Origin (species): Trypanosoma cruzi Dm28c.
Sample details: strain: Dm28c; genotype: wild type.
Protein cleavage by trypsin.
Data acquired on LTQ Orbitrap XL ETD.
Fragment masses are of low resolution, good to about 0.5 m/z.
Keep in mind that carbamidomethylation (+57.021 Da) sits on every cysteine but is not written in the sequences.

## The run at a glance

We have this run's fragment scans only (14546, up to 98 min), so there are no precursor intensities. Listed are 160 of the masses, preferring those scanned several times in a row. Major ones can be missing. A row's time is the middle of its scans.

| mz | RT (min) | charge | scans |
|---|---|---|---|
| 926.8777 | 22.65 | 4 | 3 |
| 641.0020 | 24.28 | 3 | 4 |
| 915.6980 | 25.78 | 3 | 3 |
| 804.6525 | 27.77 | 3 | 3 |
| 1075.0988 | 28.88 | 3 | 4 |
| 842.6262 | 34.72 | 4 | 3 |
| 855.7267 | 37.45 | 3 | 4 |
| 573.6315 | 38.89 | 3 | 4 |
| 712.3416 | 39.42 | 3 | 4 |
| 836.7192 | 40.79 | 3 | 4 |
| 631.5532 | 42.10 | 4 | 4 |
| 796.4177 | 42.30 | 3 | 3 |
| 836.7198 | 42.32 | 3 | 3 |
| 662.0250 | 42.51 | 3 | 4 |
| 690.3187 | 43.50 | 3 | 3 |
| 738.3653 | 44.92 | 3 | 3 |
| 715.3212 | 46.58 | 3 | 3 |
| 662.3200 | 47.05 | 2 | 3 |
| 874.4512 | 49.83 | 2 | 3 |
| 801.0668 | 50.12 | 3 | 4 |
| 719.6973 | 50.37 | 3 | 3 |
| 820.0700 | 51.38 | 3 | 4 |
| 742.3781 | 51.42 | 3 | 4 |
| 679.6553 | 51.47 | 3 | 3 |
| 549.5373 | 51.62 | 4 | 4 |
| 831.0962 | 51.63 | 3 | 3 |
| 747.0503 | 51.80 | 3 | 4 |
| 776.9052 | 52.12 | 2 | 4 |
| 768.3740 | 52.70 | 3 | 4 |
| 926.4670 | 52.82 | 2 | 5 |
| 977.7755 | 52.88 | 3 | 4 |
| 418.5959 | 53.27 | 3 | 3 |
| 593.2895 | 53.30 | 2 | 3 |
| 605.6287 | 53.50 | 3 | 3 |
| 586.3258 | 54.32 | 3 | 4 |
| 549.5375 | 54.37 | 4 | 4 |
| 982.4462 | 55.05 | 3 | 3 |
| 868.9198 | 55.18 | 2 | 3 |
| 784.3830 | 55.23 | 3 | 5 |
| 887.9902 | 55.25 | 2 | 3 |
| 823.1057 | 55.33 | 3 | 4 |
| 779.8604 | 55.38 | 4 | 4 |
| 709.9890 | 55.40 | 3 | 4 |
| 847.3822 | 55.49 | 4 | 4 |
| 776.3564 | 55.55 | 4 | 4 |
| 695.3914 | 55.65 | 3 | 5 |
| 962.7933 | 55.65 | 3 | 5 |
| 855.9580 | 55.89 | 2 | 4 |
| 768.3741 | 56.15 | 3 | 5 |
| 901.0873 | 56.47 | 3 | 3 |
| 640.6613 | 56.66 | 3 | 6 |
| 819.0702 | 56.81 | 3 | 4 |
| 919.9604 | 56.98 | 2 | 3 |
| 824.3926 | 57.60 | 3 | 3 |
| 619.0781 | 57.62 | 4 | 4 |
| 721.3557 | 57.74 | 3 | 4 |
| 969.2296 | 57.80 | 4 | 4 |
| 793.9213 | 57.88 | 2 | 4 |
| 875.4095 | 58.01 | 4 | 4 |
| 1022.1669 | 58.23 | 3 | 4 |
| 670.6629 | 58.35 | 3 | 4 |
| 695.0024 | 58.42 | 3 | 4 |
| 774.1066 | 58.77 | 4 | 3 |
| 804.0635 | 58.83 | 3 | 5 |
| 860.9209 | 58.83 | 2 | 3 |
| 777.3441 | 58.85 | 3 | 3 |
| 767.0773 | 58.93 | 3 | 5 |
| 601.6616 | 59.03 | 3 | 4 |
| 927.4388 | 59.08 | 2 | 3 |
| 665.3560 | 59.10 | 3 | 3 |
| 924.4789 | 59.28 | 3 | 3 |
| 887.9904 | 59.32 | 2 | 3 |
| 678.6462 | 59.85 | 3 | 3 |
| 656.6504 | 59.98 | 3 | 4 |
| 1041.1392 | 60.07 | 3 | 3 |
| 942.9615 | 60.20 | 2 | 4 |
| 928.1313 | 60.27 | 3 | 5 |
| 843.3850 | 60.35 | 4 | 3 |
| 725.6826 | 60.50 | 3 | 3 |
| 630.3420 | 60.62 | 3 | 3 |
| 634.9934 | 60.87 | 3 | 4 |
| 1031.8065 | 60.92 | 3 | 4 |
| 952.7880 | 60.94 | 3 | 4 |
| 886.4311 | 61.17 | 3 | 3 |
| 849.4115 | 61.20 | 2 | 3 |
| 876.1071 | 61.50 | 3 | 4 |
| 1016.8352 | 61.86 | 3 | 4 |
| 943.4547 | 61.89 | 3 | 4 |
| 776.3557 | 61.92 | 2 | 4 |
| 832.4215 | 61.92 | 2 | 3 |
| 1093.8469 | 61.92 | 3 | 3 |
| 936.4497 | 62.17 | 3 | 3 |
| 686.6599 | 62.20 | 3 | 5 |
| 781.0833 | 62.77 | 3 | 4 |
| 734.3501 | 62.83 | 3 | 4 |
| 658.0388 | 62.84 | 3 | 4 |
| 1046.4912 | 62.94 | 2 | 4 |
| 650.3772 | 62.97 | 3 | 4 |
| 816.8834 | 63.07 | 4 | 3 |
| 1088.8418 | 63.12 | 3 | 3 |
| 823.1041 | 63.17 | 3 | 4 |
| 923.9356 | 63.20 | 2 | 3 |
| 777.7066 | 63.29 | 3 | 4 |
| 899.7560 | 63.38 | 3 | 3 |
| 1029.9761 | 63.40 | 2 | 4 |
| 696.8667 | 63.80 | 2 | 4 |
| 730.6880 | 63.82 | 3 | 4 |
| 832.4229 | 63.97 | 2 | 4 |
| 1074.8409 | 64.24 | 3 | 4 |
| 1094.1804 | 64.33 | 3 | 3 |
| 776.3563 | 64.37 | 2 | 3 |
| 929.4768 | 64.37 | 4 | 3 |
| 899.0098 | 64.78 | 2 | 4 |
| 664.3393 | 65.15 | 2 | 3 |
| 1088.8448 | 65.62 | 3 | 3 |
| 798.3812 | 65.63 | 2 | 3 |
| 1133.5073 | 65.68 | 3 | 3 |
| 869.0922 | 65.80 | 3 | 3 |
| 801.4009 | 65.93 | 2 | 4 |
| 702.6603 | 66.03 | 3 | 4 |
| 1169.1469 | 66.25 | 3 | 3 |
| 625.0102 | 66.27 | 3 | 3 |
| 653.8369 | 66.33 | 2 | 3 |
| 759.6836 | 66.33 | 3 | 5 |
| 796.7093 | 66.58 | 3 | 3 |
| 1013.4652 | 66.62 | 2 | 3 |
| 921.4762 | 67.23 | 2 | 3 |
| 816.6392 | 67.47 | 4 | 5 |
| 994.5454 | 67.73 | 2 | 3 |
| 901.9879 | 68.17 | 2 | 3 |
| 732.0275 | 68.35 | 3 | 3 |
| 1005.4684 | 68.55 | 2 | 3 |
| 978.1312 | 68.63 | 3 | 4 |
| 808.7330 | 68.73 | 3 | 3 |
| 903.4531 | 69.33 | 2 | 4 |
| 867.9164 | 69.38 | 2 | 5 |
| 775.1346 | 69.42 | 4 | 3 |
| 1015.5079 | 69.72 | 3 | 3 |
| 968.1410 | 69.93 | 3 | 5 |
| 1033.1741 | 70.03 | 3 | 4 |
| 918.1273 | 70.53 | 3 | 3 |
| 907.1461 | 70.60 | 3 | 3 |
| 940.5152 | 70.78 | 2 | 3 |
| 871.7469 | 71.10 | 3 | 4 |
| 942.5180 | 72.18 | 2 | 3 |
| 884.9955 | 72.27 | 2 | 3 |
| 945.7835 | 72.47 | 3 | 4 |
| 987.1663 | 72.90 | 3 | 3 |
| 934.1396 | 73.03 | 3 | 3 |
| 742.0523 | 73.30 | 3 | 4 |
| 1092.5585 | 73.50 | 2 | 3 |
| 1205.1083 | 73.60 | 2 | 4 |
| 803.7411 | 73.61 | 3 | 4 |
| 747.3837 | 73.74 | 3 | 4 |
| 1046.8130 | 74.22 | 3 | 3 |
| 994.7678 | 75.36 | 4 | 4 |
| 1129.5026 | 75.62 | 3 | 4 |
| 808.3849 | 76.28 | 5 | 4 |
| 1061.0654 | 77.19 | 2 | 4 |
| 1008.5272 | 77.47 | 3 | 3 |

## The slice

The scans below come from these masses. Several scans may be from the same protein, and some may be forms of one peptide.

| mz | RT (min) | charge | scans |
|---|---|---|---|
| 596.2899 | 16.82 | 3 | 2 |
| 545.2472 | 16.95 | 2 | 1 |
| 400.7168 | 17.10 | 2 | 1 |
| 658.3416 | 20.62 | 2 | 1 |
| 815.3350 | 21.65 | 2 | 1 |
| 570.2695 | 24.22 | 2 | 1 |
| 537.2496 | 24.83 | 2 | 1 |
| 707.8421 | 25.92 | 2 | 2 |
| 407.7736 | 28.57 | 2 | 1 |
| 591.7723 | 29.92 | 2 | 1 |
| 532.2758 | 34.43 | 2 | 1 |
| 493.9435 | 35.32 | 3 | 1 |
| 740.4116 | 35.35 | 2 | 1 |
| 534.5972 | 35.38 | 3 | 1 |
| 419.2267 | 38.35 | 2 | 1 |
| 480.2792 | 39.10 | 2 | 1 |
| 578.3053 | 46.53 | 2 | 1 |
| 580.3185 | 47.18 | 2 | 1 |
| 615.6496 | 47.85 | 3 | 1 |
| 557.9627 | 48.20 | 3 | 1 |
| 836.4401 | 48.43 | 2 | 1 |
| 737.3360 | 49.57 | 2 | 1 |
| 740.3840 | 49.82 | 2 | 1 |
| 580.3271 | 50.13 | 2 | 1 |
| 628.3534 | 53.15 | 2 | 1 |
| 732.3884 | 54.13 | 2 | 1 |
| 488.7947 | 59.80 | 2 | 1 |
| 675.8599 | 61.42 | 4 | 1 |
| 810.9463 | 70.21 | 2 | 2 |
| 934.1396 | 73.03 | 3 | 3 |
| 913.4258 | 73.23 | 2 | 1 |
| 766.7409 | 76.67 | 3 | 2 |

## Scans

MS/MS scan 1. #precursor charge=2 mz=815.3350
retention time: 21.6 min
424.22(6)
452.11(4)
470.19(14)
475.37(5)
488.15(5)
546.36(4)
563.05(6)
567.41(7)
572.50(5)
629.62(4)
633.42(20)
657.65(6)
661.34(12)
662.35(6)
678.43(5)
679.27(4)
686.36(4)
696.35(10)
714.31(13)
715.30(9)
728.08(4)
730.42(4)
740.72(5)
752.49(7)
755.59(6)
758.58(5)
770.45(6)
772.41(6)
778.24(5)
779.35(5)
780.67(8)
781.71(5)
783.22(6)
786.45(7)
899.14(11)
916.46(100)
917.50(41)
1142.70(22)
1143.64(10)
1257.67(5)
Best hit: EQDDPEPGESAGENR
Confidence: very strong, 99%
Protein: DNA/RNA-binding protein Alba-like domain-containing protein (ECC02_002495, A0A7J6YC52)
Ion assignments: y9 916.46 | y9 isotope 917.50 | y11 1142.70 | y6 633.42 | b4-H2O 470.19 | b6 714.31 | y11 isotope 1143.64 | b6-H2O 696.35 | b5-H2O 567.41 | b4 488.15 | y12 1257.67 | y4 475.37 | y5 546.36 | a6 686.36

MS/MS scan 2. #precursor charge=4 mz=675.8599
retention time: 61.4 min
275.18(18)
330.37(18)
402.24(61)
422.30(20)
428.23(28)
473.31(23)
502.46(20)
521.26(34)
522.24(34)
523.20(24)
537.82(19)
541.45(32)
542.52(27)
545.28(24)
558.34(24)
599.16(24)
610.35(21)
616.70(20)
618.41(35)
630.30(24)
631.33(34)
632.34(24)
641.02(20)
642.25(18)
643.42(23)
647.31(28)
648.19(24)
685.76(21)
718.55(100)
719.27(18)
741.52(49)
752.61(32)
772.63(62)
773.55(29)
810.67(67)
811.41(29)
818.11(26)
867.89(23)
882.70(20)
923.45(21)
Best hit: none found

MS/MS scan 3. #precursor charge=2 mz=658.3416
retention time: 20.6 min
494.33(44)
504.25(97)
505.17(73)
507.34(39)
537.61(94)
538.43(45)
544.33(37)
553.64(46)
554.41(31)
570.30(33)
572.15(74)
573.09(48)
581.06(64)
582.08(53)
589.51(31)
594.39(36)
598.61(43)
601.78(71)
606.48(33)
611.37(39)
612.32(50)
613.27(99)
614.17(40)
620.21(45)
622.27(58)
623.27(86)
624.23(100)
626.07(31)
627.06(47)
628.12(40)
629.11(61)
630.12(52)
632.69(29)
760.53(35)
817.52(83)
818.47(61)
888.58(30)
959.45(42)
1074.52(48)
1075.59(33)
Best hit: LKDAAGHEFATR
Confidence: very strong, 99%
Protein: 40S ribosomal protein S4 (rpS4-3, O62594)
Ion assignments: y5 623.27 | y7 817.52 | y11^2+ 601.78 | y10 1074.52 | y4 494.33 | y9 959.45 | y6 760.53 | y10 isotope 1075.59 | y8 888.58

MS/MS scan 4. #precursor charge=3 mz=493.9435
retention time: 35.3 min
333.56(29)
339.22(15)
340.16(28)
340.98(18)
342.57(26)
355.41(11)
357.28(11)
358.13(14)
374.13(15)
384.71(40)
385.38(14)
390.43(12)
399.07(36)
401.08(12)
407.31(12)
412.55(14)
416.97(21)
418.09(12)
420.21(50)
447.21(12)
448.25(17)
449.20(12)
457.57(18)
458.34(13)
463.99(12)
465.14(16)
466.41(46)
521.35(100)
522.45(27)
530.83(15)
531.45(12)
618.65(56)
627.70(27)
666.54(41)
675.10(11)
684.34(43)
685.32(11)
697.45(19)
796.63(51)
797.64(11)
Best hit: LLKVENVYTSTGR
Confidence: very strong, 99%
Protein: 40S ribosomal protein S4 (rpS4-3, O62594)
Ion assignments: y5 521.35 | b7 796.63 | y4 420.21 | y6 684.34 | b7^2+ 399.07 | y5 isotope 522.45 | y11^2+ 627.70 | b6 697.45 | b9^2+ 530.83 | b3 355.41 | y6 isotope 685.32 | b7 isotope 797.64

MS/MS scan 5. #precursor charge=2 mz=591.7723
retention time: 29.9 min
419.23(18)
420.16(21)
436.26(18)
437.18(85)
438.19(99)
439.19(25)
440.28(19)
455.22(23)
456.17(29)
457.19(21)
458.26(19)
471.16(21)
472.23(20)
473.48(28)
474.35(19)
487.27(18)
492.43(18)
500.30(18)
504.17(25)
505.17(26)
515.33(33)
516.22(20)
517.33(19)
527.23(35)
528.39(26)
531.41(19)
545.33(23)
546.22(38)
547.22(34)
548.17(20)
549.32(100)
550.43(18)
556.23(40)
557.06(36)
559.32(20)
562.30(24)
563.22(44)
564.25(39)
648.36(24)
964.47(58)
Best hit: AFSDNVSDATR
Confidence: very strong, 99%
Protein: Protein phosphatase (TCDM_04007, V5BMI3)
Ion assignments: y5 549.32 | y9 964.47 | y10^2+ 556.23 | y6 648.36 | y5 isotope 550.43

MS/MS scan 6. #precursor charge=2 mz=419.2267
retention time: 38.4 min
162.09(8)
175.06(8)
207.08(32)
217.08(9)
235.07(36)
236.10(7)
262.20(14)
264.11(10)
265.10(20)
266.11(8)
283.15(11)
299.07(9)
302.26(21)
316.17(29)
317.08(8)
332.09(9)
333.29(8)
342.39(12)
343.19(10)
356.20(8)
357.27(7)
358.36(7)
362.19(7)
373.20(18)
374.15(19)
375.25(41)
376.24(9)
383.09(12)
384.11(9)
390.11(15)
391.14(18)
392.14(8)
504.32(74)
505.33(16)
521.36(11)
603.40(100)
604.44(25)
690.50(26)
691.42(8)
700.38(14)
Best hit: FSVELSR
Confidence: strong, 95%
Protein: 60S ribosomal protein L14 (TCDM_13818, V5D9P7)
Ion assignments: y5 603.40 | y4 504.32 | y3 375.25 | b2 235.07 | a2 207.08 | b3-H2O 316.17 | y6 690.50 | y5 isotope 604.44 | y5^2+ 302.26 | y4 isotope 505.33 | y2 262.20 | y3 isotope 376.24 | b2-H2O 217.08 | y6 isotope 691.42 | y1 175.06 | y3-NH3 358.36

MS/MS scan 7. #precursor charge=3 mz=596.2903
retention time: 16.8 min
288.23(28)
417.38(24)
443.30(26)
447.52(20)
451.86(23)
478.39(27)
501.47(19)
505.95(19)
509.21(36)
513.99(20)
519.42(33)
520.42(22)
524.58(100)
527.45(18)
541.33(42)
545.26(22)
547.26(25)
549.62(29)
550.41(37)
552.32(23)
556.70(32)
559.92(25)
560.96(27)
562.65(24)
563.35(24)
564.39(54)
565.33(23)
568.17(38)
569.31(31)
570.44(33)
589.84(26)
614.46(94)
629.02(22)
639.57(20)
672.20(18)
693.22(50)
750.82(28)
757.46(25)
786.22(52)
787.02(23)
Best hit: TDGEKEKGQGPENEIR
Confidence: strong, 90%
Protein: DNA/RNA-binding protein Alba-like domain-containing protein (ECC02_002495, A0A7J6YC52)
Ion assignments: y14^3+ 524.58 | y10^2+ or b11^2+ 564.39 | y14^2+ 786.22 | y12^2+ 693.22 | y2 288.23 | b14^2+ 750.82 | b9-H2O^2+ 478.39 | y6 or y13^2+ 757.46 | y3 417.38 | y11^2+ or b12^2+ 629.02

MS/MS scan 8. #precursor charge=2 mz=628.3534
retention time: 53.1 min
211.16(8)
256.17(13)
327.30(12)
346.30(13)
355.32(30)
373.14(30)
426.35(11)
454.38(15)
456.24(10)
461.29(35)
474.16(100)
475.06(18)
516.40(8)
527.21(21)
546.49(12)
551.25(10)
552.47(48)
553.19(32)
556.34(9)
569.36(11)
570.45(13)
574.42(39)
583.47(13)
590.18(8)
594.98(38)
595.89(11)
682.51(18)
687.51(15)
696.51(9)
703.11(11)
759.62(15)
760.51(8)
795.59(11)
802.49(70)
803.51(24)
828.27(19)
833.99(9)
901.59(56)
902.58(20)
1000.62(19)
Best hit: VGVVVDIIDGNR
Confidence: very strong, 99%
Protein: 60S ribosomal protein L14 (TCDM_13818, V5D9P7)
Ion assignments: y7 802.49 | y8 901.59 | y5 574.42 | y4 461.29 | b4 355.32 | y7 isotope 803.51 | y8 isotope 902.58 | y9 1000.62 | b7 682.51 | y6 687.51 | b5 454.38 | b3 256.17 | y3 346.30 | a4 327.30 | b6 569.36 | a5 426.35 | b8 795.59 | y5-H2O 556.34

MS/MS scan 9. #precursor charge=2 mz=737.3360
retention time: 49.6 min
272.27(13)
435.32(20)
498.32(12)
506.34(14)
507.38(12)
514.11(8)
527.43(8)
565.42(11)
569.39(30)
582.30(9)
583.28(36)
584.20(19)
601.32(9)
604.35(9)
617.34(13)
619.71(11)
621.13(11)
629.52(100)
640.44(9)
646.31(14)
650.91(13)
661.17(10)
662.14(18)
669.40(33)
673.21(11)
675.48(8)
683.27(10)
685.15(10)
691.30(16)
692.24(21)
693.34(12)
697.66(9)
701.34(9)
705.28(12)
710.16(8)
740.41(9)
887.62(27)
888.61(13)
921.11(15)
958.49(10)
Best hit: ESPSDAFAYAYPR
Confidence: very strong, 99%
Protein: Dispersed gene family protein 1 (DGF-1) (C4B63_203g11, A0A2V2UNS0)
Ion assignments: y11^2+ 629.52 | y5 669.40 | b6-H2O 569.39 | y7 887.62 | y3 435.32 | y4 506.34 | y7 isotope 888.61 | y2 272.27 | b5-H2O 498.32 | y8 958.49 | y6 740.41

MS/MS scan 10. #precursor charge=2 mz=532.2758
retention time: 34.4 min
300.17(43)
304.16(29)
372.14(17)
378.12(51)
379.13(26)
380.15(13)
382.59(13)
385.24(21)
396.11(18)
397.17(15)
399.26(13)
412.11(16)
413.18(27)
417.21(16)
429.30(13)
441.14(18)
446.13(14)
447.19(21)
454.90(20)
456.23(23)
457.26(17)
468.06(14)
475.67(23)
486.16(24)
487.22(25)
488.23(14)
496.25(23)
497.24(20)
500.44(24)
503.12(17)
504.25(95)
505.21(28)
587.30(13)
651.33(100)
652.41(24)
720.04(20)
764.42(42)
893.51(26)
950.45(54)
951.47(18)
Best hit: IGEIM[Oxidation]SIER
Confidence: very strong, 99%
Protein: 40S ribosomal protein S4 (rpS4-3, O62594)
Ion assignments: y5 651.33 | y4 504.25 | y8 950.45 | b3 300.17 | y6 764.42 | y2 304.16 | y4 isotope 505.21 | b4 413.18 | y7 893.51 | y4-NH3 487.22 | y5 isotope 652.41 | a4 385.24 | y7^2+ 447.19 | y8 isotope 951.47 | y3 417.21 | y3-H2O 399.26

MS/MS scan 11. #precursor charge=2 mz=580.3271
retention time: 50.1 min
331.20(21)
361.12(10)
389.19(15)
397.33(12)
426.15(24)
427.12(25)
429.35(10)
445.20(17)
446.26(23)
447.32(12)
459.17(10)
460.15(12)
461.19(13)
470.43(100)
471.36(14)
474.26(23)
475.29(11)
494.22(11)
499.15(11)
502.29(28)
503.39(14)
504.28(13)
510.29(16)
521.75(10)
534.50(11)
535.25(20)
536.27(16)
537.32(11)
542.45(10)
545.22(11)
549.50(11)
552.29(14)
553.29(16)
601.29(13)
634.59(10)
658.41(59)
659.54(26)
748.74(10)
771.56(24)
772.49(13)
Best hit: YGPALVLDGVR
Confidence: very strong, 99%
Protein: Dispersed gene family protein 1 (DGF-1) (C4B63_203g11, A0A2V2UNS0)
Ion assignments: y9^2+ 470.43 | y6 658.41 | b5 502.29 | y6 isotope 659.54 | y7 771.56 | y4 446.26 | y3 331.20 | b4 389.19 | y7 isotope 772.49 | b6 601.29

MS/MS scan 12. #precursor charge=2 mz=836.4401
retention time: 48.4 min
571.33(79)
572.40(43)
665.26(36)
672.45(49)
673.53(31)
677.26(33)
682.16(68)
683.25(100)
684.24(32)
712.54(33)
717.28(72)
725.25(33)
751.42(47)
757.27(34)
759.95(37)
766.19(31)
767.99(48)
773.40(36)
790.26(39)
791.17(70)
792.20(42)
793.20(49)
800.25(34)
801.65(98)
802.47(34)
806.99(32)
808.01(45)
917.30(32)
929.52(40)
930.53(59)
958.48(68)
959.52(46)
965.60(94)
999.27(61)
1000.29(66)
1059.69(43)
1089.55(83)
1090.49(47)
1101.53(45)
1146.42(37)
Best hit: VLEQLCEQTPVLSR
Confidence: strong, 90%
Protein: Large ribosomal subunit protein uL5 (C3747_124g69, A0A2V2V804)
Ion assignments: y9 1089.55 | y5 571.33 | y6 672.45 | y9 isotope 1090.49 | b9 1101.53 | y8 929.52

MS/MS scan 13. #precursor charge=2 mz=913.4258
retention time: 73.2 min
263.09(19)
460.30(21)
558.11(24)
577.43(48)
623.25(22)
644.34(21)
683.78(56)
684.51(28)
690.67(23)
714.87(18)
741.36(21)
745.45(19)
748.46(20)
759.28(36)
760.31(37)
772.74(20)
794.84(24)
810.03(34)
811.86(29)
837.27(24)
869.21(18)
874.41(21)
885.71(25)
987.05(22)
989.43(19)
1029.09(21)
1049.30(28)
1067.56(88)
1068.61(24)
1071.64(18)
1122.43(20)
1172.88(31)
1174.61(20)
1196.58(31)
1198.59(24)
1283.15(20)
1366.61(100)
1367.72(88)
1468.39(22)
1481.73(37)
Best hit: GSAEDPAMDDFIFALAR
Confidence: very strong, 99%
Protein: Uncharacterized protein (C4B63_51g96, A0A2V2V1X5)
Ion assignments: y12 1366.61 | y12 isotope 1367.72 | y9 1067.56 | y12^2+ 683.78 | y5 577.43 | y13 1481.73 | b8 759.28 | y9 isotope 1068.61 | y10 1198.59 | y13^2+ or b8-H2O 741.36 | b9 874.41 | b5 460.30 | b10 989.43

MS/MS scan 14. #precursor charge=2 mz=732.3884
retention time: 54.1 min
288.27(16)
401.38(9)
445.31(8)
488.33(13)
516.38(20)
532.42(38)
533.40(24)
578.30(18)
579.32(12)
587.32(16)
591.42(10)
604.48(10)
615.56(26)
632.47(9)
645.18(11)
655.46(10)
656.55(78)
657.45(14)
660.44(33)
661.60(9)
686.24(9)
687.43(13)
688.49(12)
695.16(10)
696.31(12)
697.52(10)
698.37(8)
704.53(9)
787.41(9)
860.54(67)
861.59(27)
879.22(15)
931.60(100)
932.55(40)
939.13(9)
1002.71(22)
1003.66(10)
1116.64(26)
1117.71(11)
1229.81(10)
Best hit: YALNAAEAQMILR
Confidence: very strong, 99%
Protein: 40S ribosomal protein S4 (rpS4-3, O62594)
Ion assignments: y8 931.60 | y7 860.54 | y4 532.42 | y5 660.44 | y7 isotope 861.59 | y11^2+ 615.56 | y10 1116.64 | b5 533.40 | y9 1002.71 | b5-NH3 516.38 | y2 288.27 | b6-NH3 587.32 | y10 isotope 1117.71 | y11 1229.81 | y9 isotope 1003.66 | b6 604.48 | y3 401.38 | b8-NH3 787.41 | y5 isotope 661.60 | b4-NH3 445.31

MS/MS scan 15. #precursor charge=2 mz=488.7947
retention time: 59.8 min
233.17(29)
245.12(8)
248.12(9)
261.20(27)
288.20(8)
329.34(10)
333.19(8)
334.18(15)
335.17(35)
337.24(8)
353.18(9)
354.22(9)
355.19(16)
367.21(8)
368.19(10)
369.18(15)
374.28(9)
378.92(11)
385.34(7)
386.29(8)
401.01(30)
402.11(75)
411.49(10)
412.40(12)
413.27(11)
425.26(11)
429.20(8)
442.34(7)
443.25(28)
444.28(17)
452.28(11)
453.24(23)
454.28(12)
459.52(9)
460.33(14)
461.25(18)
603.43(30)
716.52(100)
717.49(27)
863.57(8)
Best hit: IFLDSLIR
Confidence: very strong, 99%
Protein: Uncharacterized protein (C4B63_51g96, A0A2V2V1X5)
Ion assignments: y6 716.52 | y5 603.43 | a2 233.17 | y6 isotope 717.49 | b2 261.20 | b3 374.28 | y2 288.20 | y7 863.57

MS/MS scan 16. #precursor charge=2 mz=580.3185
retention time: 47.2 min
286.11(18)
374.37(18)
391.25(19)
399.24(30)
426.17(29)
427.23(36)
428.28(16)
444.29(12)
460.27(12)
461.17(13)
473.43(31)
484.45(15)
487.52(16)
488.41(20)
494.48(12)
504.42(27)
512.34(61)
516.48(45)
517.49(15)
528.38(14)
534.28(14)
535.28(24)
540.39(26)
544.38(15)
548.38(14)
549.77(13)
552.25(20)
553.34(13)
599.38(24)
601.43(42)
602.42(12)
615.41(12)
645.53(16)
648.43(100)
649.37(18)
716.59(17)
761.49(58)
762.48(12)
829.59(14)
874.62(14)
Best hit: ADVLISGLESR
Confidence: strong, 95%
Protein: Dispersed gene family protein 1 (DGF-1) (C4B63_203g11, A0A2V2UNS0)
Ion assignments: y6 648.43 | b5 512.34 | y7 761.49 | b4 399.24 | y4 504.42 | b6 599.38 | y3 391.25 | y6 isotope 649.37 | b3 286.11 | y9^2+ 487.52 | y8 874.62 | y7 isotope 762.48

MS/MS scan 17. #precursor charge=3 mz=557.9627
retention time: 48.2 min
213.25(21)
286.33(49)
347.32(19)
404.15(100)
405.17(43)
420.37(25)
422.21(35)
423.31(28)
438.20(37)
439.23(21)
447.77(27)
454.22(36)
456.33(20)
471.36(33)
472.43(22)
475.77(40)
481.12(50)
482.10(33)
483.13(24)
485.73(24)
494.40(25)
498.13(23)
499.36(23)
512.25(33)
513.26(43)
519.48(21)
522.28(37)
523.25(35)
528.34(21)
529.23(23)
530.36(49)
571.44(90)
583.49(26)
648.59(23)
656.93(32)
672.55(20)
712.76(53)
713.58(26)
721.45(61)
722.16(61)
Best hit: VLEQLCEQTPVLSR
Confidence: strong, 90%
Protein: Large ribosomal subunit protein uL5 (C3747_124g69, A0A2V2V804)
Ion assignments: y5 571.44 | y5^2+ 286.33 | b5 583.49 | b2 213.25 | y4-H2O or y8-H2O^2+ 456.33 | y6 672.55

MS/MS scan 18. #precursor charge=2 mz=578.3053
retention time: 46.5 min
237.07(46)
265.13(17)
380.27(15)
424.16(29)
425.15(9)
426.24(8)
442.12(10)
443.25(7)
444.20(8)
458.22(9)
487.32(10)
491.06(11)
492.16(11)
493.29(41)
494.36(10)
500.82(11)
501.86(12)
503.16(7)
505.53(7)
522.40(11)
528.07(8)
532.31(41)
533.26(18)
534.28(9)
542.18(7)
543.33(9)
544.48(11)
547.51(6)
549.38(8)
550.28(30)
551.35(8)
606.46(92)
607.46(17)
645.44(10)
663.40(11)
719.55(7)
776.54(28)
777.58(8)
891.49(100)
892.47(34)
Best hit: TYDGIIFQAK
Confidence: very strong, 99%
Protein: Large ribosomal subunit protein uL5 (C3747_124g69, A0A2V2V804)
Ion assignments: y8 891.49 | y5 606.46 | a2 237.07 | b5-H2O 532.31 | y4 493.29 | y8 isotope 892.47 | b5 550.28 | y7 776.54 | b5-H2O isotope 533.26 | b2 265.13 | y5 isotope 607.46 | b3 380.27 | b6 663.40 | b6-H2O 645.44 | y4 isotope 494.36 | b5 isotope 551.35 | y9^2+ 528.07 | y7 isotope 777.58 | y6 719.55

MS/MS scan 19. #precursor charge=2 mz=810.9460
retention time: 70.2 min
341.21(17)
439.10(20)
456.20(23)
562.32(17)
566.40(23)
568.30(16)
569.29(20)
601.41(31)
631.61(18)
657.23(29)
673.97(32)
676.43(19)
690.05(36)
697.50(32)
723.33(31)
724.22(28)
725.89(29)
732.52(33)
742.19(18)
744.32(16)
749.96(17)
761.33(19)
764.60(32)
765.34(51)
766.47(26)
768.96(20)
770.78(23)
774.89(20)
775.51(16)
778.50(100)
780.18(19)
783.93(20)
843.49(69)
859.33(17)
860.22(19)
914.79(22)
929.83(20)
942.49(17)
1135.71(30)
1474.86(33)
Best hit: not identified

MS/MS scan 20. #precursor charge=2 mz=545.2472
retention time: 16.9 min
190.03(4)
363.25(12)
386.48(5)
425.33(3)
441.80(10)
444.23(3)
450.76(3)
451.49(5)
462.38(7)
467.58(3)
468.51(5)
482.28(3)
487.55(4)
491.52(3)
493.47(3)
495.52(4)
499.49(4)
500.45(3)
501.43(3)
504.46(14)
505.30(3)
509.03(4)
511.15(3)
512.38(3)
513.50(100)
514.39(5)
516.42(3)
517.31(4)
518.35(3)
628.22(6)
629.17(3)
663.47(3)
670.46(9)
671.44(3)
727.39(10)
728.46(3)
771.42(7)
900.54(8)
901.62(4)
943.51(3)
Best hit: [Acetyl]-M[Oxidation]ETHAVSEK
Confidence: very strong, 99%
Protein: Large ribosomal subunit protein uL5 (C3747_124g69, A0A2V2V804)
Ion assignments: y3 363.25 | b6 727.39 | y8-H2O^2+ 441.80 | y6 670.46 | y8 900.54 | y4 462.38 | y7 771.42 | b5 628.22 | y8 isotope 901.62 | b1 190.03 | y8^2+ 450.76 | y6 isotope 671.44 | y4-H2O 444.23 | b8 943.51 | y5-NH3 516.42 | b6 isotope 728.46 | b5 isotope 629.17

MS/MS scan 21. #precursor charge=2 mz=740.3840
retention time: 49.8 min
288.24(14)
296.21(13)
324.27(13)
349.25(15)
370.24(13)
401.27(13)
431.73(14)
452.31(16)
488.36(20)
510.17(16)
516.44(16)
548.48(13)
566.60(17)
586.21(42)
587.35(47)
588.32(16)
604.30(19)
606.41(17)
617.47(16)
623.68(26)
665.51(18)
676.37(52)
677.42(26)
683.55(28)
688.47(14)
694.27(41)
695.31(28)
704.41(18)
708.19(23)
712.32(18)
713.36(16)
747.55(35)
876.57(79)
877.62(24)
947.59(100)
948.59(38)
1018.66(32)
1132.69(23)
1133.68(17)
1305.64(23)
Compared with scan 14, this peptide measures about 15.99 Da heavier. The peaks in common include that scan's b6, y2 and y3. Shifted by that mass: scan 14's y4 to 548.48, y5 to 676.37, y7 to 876.57, y8 to 947.59, y9 to 1018.66.
Best hit: YALNAAEAQM[Oxidation]ILR
Confidence: very strong, 99%
Protein: 40S ribosomal protein S4 (rpS4-3, O62594)
Ion assignments: y8 947.59 | y7 876.57 | y5 676.37 | b6-NH3 587.35 | y8 isotope 948.59 | y6 747.55 | y9 1018.66 | y5 isotope 677.42 | y11^2+ 623.68 | y7 isotope 877.62 | b12 1305.64 | y10 1132.69 | b6 604.30 | y10 isotope 1133.68 | y9^2+ 510.17 | b5-NH3 516.44 | b6-NH3 isotope 588.32 | y2 288.24 | y4 548.48 | y3 401.27

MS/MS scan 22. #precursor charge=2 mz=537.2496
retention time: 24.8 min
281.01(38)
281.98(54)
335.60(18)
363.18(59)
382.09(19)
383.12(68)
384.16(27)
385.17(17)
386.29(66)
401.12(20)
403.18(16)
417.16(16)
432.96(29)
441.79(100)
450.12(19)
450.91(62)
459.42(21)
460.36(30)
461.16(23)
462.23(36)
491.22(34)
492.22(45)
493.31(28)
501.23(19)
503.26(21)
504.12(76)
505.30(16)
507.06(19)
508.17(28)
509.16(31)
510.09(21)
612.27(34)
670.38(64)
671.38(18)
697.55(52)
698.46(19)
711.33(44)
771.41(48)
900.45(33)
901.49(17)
Against scan 20, the neutral mass is about 16.00 Da lighter. Recurring here: scan 20's y3, y4, y6, y7, y8 and y8^2+. Moved by the same mass: scan 20's b5 to 612.27, b6 to 711.33.
Best hit: [Acetyl]-METHAVSEK
Confidence: very strong, 99%
Protein: Large ribosomal subunit protein uL5 (C3747_124g69, A0A2V2V804)
Ion assignments: y7^2+ 386.29 | y6 670.38 | y8^2+ 450.91 | y3 363.18 | y7 771.41 | b6 711.33 | y4 462.23 | b5 612.27 | y8 900.45 | y6 isotope 671.38 | y6^2+ 335.60 | y8 isotope 901.49

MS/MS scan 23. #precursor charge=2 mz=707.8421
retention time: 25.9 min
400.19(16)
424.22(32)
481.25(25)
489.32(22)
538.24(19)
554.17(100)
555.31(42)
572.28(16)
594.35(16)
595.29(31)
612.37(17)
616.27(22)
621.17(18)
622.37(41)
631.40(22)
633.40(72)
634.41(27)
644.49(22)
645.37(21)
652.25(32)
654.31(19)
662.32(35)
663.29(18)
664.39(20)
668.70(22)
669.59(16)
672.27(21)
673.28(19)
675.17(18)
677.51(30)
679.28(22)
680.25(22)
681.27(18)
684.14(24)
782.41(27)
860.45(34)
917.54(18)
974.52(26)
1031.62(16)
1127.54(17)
Best hit: no reliable match

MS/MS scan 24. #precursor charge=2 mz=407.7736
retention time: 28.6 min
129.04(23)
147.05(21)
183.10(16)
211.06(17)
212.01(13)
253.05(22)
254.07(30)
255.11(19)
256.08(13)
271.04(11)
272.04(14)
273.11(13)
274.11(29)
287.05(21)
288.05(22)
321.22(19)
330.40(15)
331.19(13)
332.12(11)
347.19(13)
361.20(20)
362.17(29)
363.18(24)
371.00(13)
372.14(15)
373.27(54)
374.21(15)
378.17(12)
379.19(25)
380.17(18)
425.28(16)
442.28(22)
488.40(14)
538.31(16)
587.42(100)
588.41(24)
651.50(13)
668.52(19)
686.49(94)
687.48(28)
Best hit: KVVDLIK
Confidence: very strong, 98%
Protein: 40S ribosomal protein S4 (rpS4-3, O62594)
Ion assignments: y5 587.42 | y6 686.49 | y3 373.27 | y6 isotope 687.48 | y5 isotope 588.41 | b4 442.28 | y1 147.05 | b6 668.52 | b4-NH3 425.28 | b5-NH3 538.31 | y3 isotope 374.21 | y4 488.40

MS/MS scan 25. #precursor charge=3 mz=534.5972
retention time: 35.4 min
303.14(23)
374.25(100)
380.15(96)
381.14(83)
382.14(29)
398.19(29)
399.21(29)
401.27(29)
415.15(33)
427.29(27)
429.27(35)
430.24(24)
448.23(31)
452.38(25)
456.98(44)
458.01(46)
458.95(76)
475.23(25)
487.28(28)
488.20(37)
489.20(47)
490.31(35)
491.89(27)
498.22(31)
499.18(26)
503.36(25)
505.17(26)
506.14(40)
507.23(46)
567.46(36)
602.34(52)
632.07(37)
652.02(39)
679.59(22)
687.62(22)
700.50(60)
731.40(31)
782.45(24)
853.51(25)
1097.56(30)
Best hit: EADNEKLAEDLAQR
Confidence: very strong, 99%
Protein: Putative R27-2 protein (C3747_222g101, A0A2V2VTN9)
Ion assignments: y3 374.25 | y5 602.34 | y6 731.40 | y4 487.28 | b8-H2O^2+ 427.29 | b9-H2O^2+ or y13^3+ 491.89 | b8-H2O 853.51 | b7-H2O 782.45 | y2 303.14

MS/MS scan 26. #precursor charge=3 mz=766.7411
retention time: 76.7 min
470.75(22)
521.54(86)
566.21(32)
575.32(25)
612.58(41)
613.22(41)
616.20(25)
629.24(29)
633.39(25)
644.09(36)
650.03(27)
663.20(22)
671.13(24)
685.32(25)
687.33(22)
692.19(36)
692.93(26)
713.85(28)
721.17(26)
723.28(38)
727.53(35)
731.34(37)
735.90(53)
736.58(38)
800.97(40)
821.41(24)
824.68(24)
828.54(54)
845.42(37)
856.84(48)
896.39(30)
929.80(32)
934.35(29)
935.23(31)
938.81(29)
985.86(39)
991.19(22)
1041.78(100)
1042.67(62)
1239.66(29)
Best hit: [Acetyl]-SSLTGVAVATNTLPVENWGALR
Confidence: strong, 90%
Protein: Histone chaperone RTT106/FACT complex subunit SPT16-like middle domain-containing protein (C4B63_4g116, A0A2V2W1X5)
Ion assignments: y9 or y20^2+ 1041.78 | y9^2+ 521.54 | b9 828.54 | y13^2+ 735.90 | y16^2+ 856.84 | y7 845.42 | b15^2+ 727.53 | b10 929.80 | y12^2+ 685.32 | y15^2+ 821.41

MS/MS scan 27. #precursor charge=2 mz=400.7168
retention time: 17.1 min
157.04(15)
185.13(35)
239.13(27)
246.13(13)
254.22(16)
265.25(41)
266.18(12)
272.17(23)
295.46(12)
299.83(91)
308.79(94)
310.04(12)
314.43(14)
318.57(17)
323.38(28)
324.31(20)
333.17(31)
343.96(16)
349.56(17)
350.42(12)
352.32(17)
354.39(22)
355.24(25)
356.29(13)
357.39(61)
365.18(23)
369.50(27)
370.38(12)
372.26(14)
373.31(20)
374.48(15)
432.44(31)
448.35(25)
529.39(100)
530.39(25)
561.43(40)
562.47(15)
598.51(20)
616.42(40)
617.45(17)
Best hit: SPSPVSAR
Confidence: very strong, 99%
Protein: Uncharacterized protein (TCDM_01030, V5DS51)
Ion assignments: y5 529.39 | y6^2+ 308.79 | y7^2+ 357.39 | y5^2+ 265.25 | y6 616.42 | b2 185.13 | y3 333.17 | y4 432.44 | y5 isotope 530.39 | b3 272.17 | y6 isotope 617.45 | b3-H2O 254.22 | y2 246.13

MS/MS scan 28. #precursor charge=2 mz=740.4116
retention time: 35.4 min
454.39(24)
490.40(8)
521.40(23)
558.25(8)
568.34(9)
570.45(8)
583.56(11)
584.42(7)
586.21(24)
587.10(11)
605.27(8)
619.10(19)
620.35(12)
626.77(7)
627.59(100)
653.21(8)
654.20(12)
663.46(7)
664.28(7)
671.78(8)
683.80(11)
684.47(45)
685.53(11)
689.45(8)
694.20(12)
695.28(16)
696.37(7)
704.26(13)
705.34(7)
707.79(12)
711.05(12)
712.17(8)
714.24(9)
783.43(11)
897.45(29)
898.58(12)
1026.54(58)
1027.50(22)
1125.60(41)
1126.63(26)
Same neutral mass as scan 4, in a different charge state and at about the same time. The peaks in common include that scan's y5, y6 and y11^2+.
Best hit: LLKVENVYTSTGR
Confidence: very strong, 99%
Protein: 40S ribosomal protein S4 (rpS4-3, O62594)
Ion assignments: y11^2+ 627.59 | y9 1026.54 | y6 684.47 | y10 1125.60 | y8 897.45 | y10 isotope 1126.63 | b4 454.39 | y5 521.40 | y9 isotope 1027.50 | y8 isotope 898.58 | y6 isotope 685.53 | y7 783.43 | b5 583.56

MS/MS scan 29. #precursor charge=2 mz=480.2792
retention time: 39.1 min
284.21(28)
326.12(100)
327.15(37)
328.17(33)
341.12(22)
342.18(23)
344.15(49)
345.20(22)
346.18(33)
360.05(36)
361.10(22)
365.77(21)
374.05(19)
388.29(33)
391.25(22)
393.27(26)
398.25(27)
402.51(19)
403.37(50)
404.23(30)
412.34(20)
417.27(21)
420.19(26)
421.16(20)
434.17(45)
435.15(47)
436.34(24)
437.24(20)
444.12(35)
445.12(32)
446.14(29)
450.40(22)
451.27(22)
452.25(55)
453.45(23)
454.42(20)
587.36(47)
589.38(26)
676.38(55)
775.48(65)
Best hit: LAVSDSVLR
Confidence: strong, 90%
Protein: Dispersed gene family protein 1 (DGF-1) (C4B63_203g11, A0A2V2UNS0)
Ion assignments: y7 775.48 | y6 676.38 | y7^2+ 388.29 | b3 284.21 | y5 589.38

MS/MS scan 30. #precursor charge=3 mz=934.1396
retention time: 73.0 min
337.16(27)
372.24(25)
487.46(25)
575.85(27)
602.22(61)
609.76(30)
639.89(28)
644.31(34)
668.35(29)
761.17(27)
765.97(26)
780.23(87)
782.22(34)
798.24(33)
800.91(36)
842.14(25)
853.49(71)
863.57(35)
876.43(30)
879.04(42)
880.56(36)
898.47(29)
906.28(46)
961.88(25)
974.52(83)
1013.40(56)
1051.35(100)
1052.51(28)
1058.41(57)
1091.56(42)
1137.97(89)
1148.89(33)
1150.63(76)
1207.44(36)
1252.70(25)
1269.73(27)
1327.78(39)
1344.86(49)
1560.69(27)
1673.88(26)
Best hit: IPDVEDAIPVSQSLWVDGNYDVLQK
Confidence: strong, 90%
Protein: Uncharacterized protein (C4B63_51g96, A0A2V2V1X5)
Ion assignments: y9 1051.35 | y17^2+ 974.52 | y10 1150.63 | b8 853.49 | y5 602.22 | b24^2+ 1327.78 | b22^2+ 1207.44 | y15^2+ 876.43 | y9 isotope 1052.51 | y10^2+ 575.85 | b18^2+ 961.88 | y4 487.46

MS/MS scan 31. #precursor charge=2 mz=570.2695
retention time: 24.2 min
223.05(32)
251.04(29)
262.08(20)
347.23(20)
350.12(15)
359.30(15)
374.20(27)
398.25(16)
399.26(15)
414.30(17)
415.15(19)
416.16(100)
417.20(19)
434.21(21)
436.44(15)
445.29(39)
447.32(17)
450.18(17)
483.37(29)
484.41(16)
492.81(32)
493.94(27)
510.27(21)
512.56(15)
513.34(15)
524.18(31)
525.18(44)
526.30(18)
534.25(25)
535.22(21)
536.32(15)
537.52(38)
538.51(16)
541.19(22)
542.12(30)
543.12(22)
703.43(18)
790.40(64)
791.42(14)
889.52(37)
Best hit: SYVSEEAAQR
Confidence: very strong, 99%
Protein: Cysteine dioxygenase (TCDM_01935, V5BT74)
Ion assignments: y7 790.40 | y4 445.29 | y8 889.52 | a2 223.05 | b2 251.04 | y3 374.20 | y6 703.43 | b3 350.12 | y7 isotope 791.42

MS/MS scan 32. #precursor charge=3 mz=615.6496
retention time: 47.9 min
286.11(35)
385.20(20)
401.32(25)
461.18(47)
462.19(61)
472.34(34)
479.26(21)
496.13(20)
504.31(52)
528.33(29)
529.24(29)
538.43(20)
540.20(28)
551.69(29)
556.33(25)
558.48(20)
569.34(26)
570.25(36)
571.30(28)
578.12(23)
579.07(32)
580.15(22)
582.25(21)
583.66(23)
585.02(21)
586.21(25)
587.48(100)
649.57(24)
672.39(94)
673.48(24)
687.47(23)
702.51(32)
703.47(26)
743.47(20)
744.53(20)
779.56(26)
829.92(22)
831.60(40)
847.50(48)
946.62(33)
Best hit: DATNDKVTEQAAEAILR
Confidence: strong, 90%
Protein: Isocitrate dehydrogenase [NADP] (TCDM_07659, V5B9G3)
Ion assignments: b11^2+ 587.48 | y6 672.39 | y4 472.34 | b10^2+ or y10^2+ 551.69 | b15^2+ or y14^2+ 779.56 | y3 401.32 | y6 isotope 673.48 | b13^2+ 687.47 | y15^2+ 829.92 | y7 743.47 | b4-NH3 385.20

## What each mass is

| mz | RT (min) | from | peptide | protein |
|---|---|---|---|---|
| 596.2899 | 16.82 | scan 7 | TDGEKEKGQGPENEIR | DNA/RNA-binding protein Alba-like domain-containing protein (A0A7J6YC52) |
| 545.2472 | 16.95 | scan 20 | [Acetyl]-M[Oxidation]ETHAVSEK | Large ribosomal subunit protein uL5 (A0A2V2V804) |
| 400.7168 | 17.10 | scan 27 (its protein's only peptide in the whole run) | SPSPVSAR | Uncharacterized protein (V5DS51) (rests on one peptide) |
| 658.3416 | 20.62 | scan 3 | LKDAAGHEFATR | rpS4-3 |
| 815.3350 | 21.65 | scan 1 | EQDDPEPGESAGENR | DNA/RNA-binding protein Alba-like domain-containing protein (A0A7J6YC52) |
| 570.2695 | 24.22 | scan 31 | SYVSEEAAQR | Cysteine dioxygenase (V5BT74) |
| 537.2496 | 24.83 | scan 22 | [Acetyl]-METHAVSEK | Large ribosomal subunit protein uL5 (A0A2V2V804) |
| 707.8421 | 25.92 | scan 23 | unknown | - |
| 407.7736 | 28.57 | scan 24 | KVVDLIK | rpS4-3 |
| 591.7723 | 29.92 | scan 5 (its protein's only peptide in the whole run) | AFSDNVSDATR | Protein phosphatase (V5BMI3) (rests on one peptide) |
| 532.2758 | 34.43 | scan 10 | IGEIM[Oxidation]SIER | rpS4-3 |
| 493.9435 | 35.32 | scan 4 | LLKVENVYTSTGR | rpS4-3 |
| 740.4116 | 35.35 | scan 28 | LLKVENVYTSTGR | rpS4-3 |
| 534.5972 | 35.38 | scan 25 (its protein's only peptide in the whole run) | EADNEKLAEDLAQR | Putative R27-2 protein (A0A2V2VTN9) (rests on one peptide) |
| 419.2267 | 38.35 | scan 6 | FSVELSR | 60S ribosomal protein L14 (V5D9P7) |
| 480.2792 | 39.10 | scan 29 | LAVSDSVLR | Dispersed gene family protein 1 (DGF-1) (A0A2V2UNS0) |
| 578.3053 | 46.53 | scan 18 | TYDGIIFQAK | Large ribosomal subunit protein uL5 (A0A2V2V804) |
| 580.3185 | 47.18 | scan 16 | ADVLISGLESR | Dispersed gene family protein 1 (DGF-1) (A0A2V2UNS0) |
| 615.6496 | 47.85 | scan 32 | DATNDKVTEQAAEAILR | Isocitrate dehydrogenase [NADP] (V5B9G3) |
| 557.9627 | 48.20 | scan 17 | VLEQLCEQTPVLSR | Large ribosomal subunit protein uL5 (A0A2V2V804) |
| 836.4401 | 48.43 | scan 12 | VLEQLCEQTPVLSR | Large ribosomal subunit protein uL5 (A0A2V2V804) |
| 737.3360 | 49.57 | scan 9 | ESPSDAFAYAYPR | Dispersed gene family protein 1 (DGF-1) (A0A2V2UNS0) |
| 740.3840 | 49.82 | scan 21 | YALNAAEAQM[Oxidation]ILR | rpS4-3 |
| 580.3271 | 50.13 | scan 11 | YGPALVLDGVR | Dispersed gene family protein 1 (DGF-1) (A0A2V2UNS0) |
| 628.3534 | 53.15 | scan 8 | VGVVVDIIDGNR | 60S ribosomal protein L14 (V5D9P7) |
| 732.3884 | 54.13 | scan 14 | YALNAAEAQMILR | rpS4-3 |
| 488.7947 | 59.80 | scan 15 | IFLDSLIR | Uncharacterized protein (A0A2V2V1X5) |
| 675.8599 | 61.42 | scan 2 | unknown | - |
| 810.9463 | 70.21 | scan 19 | unknown | - |
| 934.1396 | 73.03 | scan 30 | IPDVEDAIPVSQSLWVDGNYDVLQK | Uncharacterized protein (A0A2V2V1X5) |
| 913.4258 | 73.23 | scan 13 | GSAEDPAMDDFIFALAR | Uncharacterized protein (A0A2V2V1X5) |
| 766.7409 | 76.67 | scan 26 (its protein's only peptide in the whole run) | [Acetyl]-SSLTGVAVATNTLPVENWGALR | Histone chaperone RTT106/FACT complex subunit SPT16-like middle domain-containing protein (A0A2V2W1X5) (rests on one peptide) |

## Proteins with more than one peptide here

- Scans 1 and 7: 2 peptides of DNA/RNA-binding protein Alba-like domain-containing protein (ECC02_002495, A0A7J6YC52). These scans cover residues 16-31 and 148-162 of its 230 residues.
- Scans 3, 4, 10, 14, 21, 24 and 28: 5 peptides of 40S ribosomal protein S4 (rpS4-3, O62594). These scans cover residues 51-63, 120-132, 165-171, 189-197 and 207-218 of its 273 residues.
- Scans 6 and 8: 2 peptides of 60S ribosomal protein L14 (TCDM_13818, V5D9P7). These scans cover residues 24-35 and 61-67 of its 180 residues.
- Scans 9, 11, 16 and 29: 4 peptides of Dispersed gene family protein 1 (DGF-1) (C4B63_203g11, A0A2V2UNS0). These scans cover residues 274-282, 572-582, 1913-1925 and 2117-2127 of its 3526 residues.
- Scans 12, 17, 18, 20 and 22: 3 peptides of Large ribosomal subunit protein uL5 (C3747_124g69, A0A2V2V804). These scans cover residues 1-9, 42-55 and 172-181 of its 192 residues.
- Scans 13, 15 and 30: 3 peptides of Uncharacterized protein (C4B63_51g96, A0A2V2V1X5). These scans cover residues 60-67, 369-393 and 433-449 of its 524 residues.